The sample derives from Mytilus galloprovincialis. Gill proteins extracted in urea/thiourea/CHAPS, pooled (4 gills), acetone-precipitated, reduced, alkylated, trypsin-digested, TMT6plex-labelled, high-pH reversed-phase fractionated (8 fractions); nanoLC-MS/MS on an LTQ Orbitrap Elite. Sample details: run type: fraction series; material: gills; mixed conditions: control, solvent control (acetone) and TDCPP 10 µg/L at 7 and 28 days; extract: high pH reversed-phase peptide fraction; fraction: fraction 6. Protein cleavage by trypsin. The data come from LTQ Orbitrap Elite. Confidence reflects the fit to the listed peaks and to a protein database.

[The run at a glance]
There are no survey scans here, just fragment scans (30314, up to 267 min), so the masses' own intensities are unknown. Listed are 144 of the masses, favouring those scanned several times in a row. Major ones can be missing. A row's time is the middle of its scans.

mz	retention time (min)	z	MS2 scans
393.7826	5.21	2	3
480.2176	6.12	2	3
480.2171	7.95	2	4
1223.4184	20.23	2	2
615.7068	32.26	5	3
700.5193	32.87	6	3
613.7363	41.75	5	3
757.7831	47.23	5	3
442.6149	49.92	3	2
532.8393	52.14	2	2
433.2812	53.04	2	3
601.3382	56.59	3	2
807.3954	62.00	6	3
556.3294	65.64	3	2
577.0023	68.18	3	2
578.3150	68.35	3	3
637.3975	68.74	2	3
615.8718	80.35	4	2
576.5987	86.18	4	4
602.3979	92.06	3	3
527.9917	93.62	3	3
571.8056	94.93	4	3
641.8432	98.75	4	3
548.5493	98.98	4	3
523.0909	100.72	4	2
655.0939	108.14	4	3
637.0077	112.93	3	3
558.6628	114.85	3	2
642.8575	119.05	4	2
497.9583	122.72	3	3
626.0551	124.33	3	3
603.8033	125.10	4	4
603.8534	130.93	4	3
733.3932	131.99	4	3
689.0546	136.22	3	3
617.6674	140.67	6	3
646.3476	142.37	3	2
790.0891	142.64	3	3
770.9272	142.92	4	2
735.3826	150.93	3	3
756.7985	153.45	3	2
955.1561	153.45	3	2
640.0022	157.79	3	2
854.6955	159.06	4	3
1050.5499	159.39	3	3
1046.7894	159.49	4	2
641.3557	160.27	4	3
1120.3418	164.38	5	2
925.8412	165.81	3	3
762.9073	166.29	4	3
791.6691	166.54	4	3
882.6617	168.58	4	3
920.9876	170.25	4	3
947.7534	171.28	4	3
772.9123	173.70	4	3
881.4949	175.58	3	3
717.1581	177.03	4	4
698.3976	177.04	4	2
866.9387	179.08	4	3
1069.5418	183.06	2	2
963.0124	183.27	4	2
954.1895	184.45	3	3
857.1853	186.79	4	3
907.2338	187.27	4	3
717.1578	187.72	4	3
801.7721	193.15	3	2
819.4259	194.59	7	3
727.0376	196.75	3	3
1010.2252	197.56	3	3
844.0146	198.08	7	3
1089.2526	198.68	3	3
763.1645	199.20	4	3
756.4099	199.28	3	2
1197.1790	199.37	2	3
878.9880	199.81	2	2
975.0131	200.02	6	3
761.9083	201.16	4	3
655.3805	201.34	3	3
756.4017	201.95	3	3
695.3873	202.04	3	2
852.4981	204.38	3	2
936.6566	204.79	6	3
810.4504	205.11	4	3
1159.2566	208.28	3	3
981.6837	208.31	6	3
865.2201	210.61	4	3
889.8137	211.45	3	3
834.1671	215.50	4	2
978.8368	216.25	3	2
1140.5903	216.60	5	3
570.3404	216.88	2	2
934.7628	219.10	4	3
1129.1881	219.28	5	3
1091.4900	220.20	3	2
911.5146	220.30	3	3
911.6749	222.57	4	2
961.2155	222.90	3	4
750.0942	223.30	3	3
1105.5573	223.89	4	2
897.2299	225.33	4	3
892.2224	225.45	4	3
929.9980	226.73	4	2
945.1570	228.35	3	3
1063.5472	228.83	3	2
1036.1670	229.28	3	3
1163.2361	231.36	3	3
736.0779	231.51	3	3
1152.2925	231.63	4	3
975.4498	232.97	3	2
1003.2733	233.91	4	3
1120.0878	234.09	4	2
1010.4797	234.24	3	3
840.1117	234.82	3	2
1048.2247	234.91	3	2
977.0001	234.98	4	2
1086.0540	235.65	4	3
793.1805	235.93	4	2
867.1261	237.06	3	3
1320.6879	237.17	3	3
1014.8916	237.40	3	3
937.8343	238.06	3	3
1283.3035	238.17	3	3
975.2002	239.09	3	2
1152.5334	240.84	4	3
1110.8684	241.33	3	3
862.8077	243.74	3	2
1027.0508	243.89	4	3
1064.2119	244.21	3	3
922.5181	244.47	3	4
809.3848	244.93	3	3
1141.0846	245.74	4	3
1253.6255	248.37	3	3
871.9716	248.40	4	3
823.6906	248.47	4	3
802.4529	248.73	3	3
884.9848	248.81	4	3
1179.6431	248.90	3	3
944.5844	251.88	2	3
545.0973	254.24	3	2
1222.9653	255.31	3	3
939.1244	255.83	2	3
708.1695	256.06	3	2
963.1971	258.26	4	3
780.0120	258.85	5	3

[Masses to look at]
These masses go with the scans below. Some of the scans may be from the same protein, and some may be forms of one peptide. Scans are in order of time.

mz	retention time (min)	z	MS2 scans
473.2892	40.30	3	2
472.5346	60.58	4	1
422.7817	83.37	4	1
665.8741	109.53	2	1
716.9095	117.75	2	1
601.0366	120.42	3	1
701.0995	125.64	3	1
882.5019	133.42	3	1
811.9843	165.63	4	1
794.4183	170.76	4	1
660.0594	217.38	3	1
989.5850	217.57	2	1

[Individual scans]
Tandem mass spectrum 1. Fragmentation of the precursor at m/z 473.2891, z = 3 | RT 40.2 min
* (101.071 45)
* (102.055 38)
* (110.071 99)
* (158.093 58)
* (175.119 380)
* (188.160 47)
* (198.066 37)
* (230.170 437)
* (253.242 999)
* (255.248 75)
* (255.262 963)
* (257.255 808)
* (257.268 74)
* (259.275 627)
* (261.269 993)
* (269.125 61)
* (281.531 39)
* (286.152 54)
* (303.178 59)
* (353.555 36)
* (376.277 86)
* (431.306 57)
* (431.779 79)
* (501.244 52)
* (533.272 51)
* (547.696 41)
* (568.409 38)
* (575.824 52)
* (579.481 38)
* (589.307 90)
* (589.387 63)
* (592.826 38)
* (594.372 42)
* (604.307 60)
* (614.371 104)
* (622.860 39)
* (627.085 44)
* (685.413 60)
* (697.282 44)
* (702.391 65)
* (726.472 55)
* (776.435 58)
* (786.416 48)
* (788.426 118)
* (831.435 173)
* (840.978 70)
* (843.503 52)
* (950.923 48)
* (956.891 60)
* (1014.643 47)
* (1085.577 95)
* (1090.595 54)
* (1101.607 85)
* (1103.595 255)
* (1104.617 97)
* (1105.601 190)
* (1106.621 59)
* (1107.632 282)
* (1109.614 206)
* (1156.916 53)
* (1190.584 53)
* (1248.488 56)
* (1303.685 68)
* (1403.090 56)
Fragment annotation: 175.119 = y1, 303.178 = y2, 589.307 = y5, 702.391 = y6, 831.435 = y7, 1014.643 = b5, 158.093 = y1-NH3, 286.152 = y2-NH3, 501.244 = y4-NH3, 101.071 = immonium Q, 102.055 = immonium E, 230.170 = tag ion
Candidate peptides:
- [+229.1629]-K[+229.1629]ELANTQR (fairly high)

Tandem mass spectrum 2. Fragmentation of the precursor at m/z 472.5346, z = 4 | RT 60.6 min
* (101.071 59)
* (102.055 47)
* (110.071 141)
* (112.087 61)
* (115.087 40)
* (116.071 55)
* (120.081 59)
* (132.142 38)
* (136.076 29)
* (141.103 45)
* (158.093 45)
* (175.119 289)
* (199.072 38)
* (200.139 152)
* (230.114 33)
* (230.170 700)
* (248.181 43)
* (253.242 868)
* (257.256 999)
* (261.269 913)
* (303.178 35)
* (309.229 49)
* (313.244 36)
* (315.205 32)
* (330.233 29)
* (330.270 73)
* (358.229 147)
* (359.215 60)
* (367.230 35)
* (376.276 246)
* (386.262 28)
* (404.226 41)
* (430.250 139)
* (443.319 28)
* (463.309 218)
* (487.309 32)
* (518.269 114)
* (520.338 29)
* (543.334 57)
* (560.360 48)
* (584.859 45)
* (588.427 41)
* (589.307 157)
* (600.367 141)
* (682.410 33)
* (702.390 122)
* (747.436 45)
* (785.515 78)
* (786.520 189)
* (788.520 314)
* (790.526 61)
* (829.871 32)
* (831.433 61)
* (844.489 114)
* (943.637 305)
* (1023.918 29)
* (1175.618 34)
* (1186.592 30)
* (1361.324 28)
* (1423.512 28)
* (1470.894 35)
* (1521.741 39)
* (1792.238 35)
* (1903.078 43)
Relative to scan 1, the neutral mass is about 469.26 Da heavier. The peaks in common include that scan's y1, y2, y5, y6 and y7.
Fragment annotation: 175.119 = y1, 303.178 = y2, 404.226 = y3, 518.269 = y4, 589.307 = y5, 702.390 = y6, 831.433 = y7, 359.215 = b1, 430.250 = b2, 543.334 = b3, 158.093 = y1-NH3, 682.410 = b4-NH3, 520.338 = b5-NH3^2, 584.859 = b6-NH3^2, 101.071 = immonium Q, 102.055 = immonium E, 112.087 = immonium R-NH3, 230.170 = tag ion
Candidate peptides:
- [+229.1629]-EALRK[+229.1629]ELANTQR (high)

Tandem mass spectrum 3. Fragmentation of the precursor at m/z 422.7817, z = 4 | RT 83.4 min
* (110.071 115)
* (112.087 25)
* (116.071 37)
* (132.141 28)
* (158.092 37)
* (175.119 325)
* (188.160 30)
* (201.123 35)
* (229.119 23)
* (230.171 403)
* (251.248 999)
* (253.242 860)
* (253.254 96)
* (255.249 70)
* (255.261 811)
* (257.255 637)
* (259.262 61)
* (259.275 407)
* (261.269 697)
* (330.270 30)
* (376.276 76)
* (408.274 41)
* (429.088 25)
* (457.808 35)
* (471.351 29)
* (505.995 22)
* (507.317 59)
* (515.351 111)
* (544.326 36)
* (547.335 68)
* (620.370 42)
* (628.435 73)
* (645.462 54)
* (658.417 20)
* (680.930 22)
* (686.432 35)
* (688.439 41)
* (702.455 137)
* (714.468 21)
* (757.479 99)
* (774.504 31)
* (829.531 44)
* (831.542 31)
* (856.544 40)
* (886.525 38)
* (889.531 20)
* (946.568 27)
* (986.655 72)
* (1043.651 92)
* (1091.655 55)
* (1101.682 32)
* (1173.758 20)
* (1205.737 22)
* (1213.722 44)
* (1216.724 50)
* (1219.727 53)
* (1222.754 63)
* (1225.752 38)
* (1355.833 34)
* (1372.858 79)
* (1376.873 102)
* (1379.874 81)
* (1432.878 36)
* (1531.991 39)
Fragment annotation: 175.119 = y1, 645.462 = y3, 774.504 = y4, 986.655 = y6, 1101.682 = y7, 702.455 = b2, 408.274 = b3^2, 457.808 = b4^2, 1043.651 = b5, 158.092 = y1-NH3, 515.351 = y2-NH3, 628.435 = y3-NH3, 757.479 = y4-NH3, 856.544 = y5-NH3, 112.087 = immonium R-NH3, 230.171 = tag ion
Candidate peptides:
- [+229.1629]-K[+229.1629]DIVELK[+229.1629]R (fairly high)

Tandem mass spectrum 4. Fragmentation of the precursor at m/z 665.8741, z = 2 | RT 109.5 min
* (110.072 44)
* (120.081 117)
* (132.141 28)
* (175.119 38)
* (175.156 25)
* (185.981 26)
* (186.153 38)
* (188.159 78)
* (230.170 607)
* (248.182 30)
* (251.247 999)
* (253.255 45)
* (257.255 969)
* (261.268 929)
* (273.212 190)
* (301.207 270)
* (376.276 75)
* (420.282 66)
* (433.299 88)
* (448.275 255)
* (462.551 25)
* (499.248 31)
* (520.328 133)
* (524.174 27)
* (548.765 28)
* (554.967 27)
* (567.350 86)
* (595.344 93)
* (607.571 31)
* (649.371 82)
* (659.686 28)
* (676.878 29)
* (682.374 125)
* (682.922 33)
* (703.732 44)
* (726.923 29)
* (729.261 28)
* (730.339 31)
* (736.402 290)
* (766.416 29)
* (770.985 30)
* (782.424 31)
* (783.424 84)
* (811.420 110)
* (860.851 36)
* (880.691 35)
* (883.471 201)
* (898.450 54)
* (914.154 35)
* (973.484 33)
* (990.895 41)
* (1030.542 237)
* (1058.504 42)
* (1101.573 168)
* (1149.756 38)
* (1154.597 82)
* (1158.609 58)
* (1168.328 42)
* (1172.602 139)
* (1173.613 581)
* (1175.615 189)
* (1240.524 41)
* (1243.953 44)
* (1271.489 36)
Fragment annotation: 376.276 = y1, 433.299 = y2, 520.328 = y3, 649.371 = y4, 736.402 = y5, 883.471 = y6, 1030.542 = y7, 301.207 = b1, 448.275 = b2, 595.344 = b3, 682.374 = b4, 811.420 = b5, 898.450 = b6, 273.212 = a1, 420.282 = a2, 567.350 = a3, 783.424 = a5, 120.081 = immonium F, 230.170 = tag ion
Candidate peptides:
- [+229.1629]-AFFSESGK[+229.1629] (high)

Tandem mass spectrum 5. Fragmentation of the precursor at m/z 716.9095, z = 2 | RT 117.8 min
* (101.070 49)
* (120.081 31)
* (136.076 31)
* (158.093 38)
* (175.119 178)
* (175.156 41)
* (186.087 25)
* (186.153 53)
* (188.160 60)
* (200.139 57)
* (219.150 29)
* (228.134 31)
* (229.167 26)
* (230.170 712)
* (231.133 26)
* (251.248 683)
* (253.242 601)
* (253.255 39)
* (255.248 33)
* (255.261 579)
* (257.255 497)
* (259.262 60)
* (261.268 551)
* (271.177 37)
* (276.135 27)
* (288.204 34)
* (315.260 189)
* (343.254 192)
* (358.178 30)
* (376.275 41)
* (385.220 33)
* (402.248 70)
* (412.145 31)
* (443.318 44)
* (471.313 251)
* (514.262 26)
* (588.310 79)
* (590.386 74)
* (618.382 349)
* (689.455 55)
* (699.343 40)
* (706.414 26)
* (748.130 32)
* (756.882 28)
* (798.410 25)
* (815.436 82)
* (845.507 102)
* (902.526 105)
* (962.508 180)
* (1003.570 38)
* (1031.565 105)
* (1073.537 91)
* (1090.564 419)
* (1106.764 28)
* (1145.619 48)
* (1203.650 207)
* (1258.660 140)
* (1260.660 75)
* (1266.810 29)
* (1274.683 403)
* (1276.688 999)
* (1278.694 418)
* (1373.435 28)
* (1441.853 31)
Fragment annotation: 175.119 = y1, 288.204 = y2, 402.248 = y3, 588.310 = y5, 815.436 = y7, 962.508 = y8, 1090.564 = y9, 343.254 = b1, 471.313 = b2, 618.382 = b3, 845.507 = b5, 902.526 = b6, 1031.565 = b7, 1145.619 = b8, 158.093 = y1-NH3, 271.177 = y2-NH3, 385.220 = y3-NH3, 514.262 = y4-NH3, 699.343 = y6-NH3, 798.410 = y7-NH3, 1073.537 = y9-NH3, 315.260 = a1, 443.318 = a2, 590.386 = a3, 101.070 = immonium Q, 120.081 = immonium F, 230.170 = tag ion
Candidate peptides:
- [+229.1629]-LQFVQGENLR (high)

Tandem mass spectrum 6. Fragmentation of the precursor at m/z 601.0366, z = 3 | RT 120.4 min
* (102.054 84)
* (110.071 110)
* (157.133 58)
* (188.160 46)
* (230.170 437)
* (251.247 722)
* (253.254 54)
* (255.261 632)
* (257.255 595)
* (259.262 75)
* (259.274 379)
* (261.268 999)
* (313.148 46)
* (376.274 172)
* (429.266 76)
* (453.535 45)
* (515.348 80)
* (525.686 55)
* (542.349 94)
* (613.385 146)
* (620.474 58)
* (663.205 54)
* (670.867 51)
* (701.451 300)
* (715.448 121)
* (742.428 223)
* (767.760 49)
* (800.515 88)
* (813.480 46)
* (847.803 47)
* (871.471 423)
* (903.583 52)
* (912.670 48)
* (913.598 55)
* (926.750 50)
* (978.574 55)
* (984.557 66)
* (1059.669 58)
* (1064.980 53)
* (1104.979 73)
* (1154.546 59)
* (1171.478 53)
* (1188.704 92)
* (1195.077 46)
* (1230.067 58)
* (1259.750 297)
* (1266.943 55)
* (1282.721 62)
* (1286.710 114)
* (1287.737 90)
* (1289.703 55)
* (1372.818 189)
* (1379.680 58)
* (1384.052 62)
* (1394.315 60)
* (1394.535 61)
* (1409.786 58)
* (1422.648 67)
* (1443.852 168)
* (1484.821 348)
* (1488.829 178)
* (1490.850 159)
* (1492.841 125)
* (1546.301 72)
Fragment annotation: 376.274 = y1, 1059.669 = y7, 1188.704 = y8, 1259.750 = y9, 429.266 = b2, 542.349 = b3, 613.385 = b4, 742.428 = b5, 871.471 = b6, 984.557 = b7, 515.348 = y2-NH3, 701.451 = y4-NH3, 800.515 = y5-NH3, 913.598 = y6-NH3, 102.054 = immonium E, 230.170 = tag ion
Candidate peptides:
- [+229.1629]-QALAEELVSVRK[+229.1629] (high)

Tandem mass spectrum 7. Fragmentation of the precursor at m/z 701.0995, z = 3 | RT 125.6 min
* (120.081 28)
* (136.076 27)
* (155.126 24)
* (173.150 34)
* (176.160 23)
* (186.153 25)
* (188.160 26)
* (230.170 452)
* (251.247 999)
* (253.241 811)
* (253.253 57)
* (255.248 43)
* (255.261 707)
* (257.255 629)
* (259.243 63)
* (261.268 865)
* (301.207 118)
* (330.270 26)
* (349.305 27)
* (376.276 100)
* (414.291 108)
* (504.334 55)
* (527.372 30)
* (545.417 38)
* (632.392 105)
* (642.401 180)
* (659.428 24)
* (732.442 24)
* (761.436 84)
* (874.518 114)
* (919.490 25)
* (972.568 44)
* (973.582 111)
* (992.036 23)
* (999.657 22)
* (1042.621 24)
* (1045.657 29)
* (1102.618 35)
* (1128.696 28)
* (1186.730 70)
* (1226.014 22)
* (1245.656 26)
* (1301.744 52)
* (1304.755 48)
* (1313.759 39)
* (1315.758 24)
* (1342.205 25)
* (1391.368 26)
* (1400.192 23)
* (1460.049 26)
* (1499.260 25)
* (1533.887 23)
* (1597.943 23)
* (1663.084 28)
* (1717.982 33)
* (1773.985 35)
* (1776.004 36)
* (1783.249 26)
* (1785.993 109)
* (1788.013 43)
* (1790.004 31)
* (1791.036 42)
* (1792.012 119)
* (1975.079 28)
Fragment annotation: 376.276 = y1, 504.334 = y2, 632.392 = y3, 761.436 = y4, 874.518 = y5, 973.582 = y6, 1102.618 = y7, 301.207 = b1, 414.291 = b2, 527.372 = b3, 642.401 = b4, 999.657 = b5, 1128.696 = b6, 1597.943 = b10, 230.170 = tag ion
Candidate peptides:
- [+229.1629]-ALLDK[+229.1629]EVLEQQK[+229.1629] (high)

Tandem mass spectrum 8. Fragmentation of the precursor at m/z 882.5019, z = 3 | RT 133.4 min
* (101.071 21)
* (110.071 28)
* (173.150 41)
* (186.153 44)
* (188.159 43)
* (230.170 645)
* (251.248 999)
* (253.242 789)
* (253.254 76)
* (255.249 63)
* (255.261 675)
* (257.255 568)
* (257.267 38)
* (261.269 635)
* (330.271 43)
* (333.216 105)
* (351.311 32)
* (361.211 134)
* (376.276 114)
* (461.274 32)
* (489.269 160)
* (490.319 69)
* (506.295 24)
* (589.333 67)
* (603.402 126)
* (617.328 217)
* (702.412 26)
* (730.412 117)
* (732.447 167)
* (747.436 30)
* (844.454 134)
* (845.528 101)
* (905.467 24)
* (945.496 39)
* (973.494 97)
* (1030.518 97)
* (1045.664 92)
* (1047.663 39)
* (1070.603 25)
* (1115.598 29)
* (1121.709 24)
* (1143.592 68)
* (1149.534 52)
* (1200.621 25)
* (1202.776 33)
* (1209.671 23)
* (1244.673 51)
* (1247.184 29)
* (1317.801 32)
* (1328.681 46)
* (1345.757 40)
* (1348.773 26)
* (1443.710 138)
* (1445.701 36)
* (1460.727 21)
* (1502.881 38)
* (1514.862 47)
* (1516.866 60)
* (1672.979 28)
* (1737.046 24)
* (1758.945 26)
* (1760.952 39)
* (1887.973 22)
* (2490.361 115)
Fragment annotation: 376.276 = y1, 490.319 = y2, 603.402 = y3, 732.447 = y4, 845.528 = y5, 1202.776 = y6, 1317.801 = y7, 1502.881 = y9, 1672.979 = y11, 361.211 = b1, 489.269 = b2, 617.328 = b3, 730.412 = b4, 844.454 = b5, 973.494 = b6, 1030.518 = b7, 1143.592 = b8, 1200.621 = b9, 1328.681 = b10, 1443.710 = b11, 1070.603 = y15-NH3^2, 333.216 = a1, 461.274 = a2, 589.333 = a3, 702.412 = a4, 945.496 = a6, 101.071 = immonium Q, 230.170 = tag ion
Candidate peptides:
- [+229.1629]-MQQLNEGLGQDK[+229.1629]IELNK[+229.1629] (high)

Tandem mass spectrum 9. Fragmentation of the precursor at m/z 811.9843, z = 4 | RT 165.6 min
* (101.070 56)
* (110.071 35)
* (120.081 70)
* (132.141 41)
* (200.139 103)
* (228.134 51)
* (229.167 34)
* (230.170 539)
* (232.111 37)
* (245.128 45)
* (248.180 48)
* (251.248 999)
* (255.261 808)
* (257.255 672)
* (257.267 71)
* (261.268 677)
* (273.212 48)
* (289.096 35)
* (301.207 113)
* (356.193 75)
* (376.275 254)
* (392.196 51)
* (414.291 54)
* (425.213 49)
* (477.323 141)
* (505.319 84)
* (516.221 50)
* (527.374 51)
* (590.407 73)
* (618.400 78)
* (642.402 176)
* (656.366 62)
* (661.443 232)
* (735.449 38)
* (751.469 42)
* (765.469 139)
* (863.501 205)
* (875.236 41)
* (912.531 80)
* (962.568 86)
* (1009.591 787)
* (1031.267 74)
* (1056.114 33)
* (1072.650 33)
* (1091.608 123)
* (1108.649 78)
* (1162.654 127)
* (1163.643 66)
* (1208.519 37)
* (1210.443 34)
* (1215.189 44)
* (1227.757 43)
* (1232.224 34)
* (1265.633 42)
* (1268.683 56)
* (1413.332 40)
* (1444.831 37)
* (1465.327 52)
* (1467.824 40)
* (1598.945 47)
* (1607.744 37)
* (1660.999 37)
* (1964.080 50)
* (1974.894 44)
Against scan 7, the neutral mass is about 1143.63 Da heavier. Recurring here: that scan's b1, b2, b3, b4 and y1.
Fragment annotation: 376.275 = y1, 477.323 = y2, 590.407 = y3, 661.443 = y4, 863.501 = y6, 962.568 = y7, 1091.608 = y8, 1162.654 = y9, 301.207 = b1, 414.291 = b2, 527.374 = b3, 642.402 = b4, 735.449 = b9^2, 273.212 = a1, 101.070 = immonium Q, 230.170 = tag ion
Candidate peptides:
- [+229.1629]-ALLDK[+229.1629]EVLEQQK[+229.1629]AEVSDALTK[+229.1629] (high)

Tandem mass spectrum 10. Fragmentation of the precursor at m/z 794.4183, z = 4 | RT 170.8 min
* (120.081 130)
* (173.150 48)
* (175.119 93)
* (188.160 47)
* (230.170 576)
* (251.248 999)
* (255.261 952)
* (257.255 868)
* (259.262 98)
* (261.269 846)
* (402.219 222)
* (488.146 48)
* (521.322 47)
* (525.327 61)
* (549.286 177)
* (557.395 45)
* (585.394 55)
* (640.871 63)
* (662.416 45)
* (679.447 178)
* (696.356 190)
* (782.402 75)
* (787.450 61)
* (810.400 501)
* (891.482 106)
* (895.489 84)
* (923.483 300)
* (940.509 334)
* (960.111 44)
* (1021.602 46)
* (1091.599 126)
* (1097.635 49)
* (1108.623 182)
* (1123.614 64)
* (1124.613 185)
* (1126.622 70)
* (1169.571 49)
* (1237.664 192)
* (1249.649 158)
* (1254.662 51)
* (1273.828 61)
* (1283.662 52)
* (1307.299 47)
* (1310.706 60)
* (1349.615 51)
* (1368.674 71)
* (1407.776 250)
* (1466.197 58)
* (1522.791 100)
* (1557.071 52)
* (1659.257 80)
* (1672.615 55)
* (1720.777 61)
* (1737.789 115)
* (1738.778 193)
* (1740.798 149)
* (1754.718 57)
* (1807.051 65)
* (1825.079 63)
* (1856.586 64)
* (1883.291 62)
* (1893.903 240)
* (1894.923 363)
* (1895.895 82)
Fragment annotation: 175.119 = y1, 679.447 = y3, 1021.602 = y6, 1108.623 = y7, 1237.664 = y8, 1407.776 = y10, 1522.791 = y11, 1894.923 = y14, 402.219 = b2, 549.286 = b3, 696.356 = b4, 810.400 = b5, 923.483 = b6, 640.871 = b7^2, 662.416 = y3-NH3, 891.482 = y5-NH3, 1091.599 = y7-NH3, 782.402 = a5, 895.489 = a6, 488.146 = int. PC[+57.0215]DD, 585.394 = int. NLK[+229.1629], 120.081 = immonium F, 230.170 = tag ion
Candidate peptides:
- [+229.1629]-GDFFNLK[+229.1629]PC[+57.0215]DDGLESLNDK[+229.1629]FR (high)

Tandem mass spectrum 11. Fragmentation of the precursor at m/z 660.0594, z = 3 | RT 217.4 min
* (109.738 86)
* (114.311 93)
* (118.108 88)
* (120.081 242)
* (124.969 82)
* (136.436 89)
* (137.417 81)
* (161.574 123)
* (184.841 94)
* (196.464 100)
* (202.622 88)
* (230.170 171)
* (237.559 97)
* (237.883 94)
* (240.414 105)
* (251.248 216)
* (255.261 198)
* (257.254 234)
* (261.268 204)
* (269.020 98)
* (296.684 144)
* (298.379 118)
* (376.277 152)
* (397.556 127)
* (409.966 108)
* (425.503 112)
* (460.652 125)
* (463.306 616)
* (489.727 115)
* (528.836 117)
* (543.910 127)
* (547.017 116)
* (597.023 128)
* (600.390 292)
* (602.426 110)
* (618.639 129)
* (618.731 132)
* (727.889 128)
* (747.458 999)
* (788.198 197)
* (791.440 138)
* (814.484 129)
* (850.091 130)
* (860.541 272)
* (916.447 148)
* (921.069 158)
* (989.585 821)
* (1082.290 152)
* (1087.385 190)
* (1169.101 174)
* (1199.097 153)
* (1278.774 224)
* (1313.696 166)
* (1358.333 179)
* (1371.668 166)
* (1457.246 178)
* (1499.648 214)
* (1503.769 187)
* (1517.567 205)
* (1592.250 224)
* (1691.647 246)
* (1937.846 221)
Fragment annotation: 376.277 = y1, 463.306 = y2, 791.440 = y5, 600.390 = b4, 747.458 = b5, 860.541 = b6, 989.585 = b7, 120.081 = immonium F, 230.170 = tag ion
Candidate peptides:
- [+229.1629]-IVGTFIEVVDNVSK[+229.1629] (high)

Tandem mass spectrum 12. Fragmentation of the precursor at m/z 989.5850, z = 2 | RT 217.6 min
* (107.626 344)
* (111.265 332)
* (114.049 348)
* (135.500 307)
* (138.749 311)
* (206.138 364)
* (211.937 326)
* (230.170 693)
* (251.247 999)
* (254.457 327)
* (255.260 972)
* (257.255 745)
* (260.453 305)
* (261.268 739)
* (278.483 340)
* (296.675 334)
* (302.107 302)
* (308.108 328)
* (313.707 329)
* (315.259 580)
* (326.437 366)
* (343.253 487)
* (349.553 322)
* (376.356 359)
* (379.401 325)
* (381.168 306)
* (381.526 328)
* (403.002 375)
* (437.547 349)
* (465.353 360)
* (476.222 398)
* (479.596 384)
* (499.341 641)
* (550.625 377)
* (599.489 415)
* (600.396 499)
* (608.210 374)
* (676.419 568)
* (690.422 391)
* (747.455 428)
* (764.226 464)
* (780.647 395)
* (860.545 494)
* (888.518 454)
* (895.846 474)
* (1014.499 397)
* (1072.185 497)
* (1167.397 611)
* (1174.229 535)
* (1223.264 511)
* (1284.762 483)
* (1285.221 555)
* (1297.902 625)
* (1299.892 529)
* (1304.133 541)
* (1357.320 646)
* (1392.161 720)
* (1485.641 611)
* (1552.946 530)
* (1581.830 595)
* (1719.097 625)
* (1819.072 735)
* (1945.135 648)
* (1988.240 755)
The same neutral mass as scan 11, at another charge and at about the same time. Shared peaks include that scan's b4, b5 and b6.
Fragment annotation: 676.419 = y4, 343.253 = b1, 499.341 = b3, 600.396 = b4, 747.455 = b5, 860.545 = b6, 1284.762 = b10-H2O, 315.259 = a1, 230.170 = tag ion
Candidate peptides:
- [+229.1629]-IVGTFIEVVDNVSK[+229.1629] (fairly high)

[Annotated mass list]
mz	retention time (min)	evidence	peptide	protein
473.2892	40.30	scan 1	[+229.1629]-K[+229.1629]ELANTQR	Rootletin (A0A8B6DTX0)
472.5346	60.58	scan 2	[+229.1629]-EALRK[+229.1629]ELANTQR	Rootletin (A0A8B6DTX0)
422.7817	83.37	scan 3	[+229.1629]-K[+229.1629]DIVELK[+229.1629]R	Rootletin (A0A8B6DTX0)
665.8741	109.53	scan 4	[+229.1629]-AFFSESGK[+229.1629]	SHSP domain-containing protein (A0A8B6ETN9)
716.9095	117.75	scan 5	[+229.1629]-LQFVQGENLR	CCDC113/CCDC96 coiled-coil domain-containing protein (A0A8B6D3W8)
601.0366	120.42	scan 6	[+229.1629]-QALAEELVSVRK[+229.1629]	Rootletin (A0A8B6DTX0)
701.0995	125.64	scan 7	[+229.1629]-ALLDK[+229.1629]EVLEQQK[+229.1629]	Rootletin (A0A8B6DTX0)
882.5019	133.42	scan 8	[+229.1629]-MQQLNEGLGQDK[+229.1629]IELNK[+229.1629]	Rootletin (A0A8B6DTX0)
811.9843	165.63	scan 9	[+229.1629]-ALLDK[+229.1629]EVLEQQK[+229.1629]AEVSDALTK[+229.1629]	Rootletin (A0A8B6DTX0)
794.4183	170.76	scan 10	[+229.1629]-GDFFNLK[+229.1629]PC[+57.0215]DDGLESLNDK[+229.1629]FR	SHSP domain-containing protein (A0A8B6ETN9)
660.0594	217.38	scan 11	[+229.1629]-IVGTFIEVVDNVSK[+229.1629]	Intraflagellar transport protein 20 (A0A8B6E9P0)
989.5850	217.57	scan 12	[+229.1629]-IVGTFIEVVDNVSK[+229.1629]	Intraflagellar transport protein 20 (A0A8B6E9P0)

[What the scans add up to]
- Scans 1, 2, 3, 6, 7, 8 and 9: 7 peptides of Rootletin (MGAL_10B030738, A0A8B6DTX0). These scans cover residues 731-751, 780-796, 883-894, 1235-1242 and 1378-1389 of its 1630 residues.
- Scans 4 and 10: 2 peptides of SHSP domain-containing protein (MGAL_10B055781, A0A8B6ETN9). These scans cover residues 45-65 and 330-337 of its 364 residues.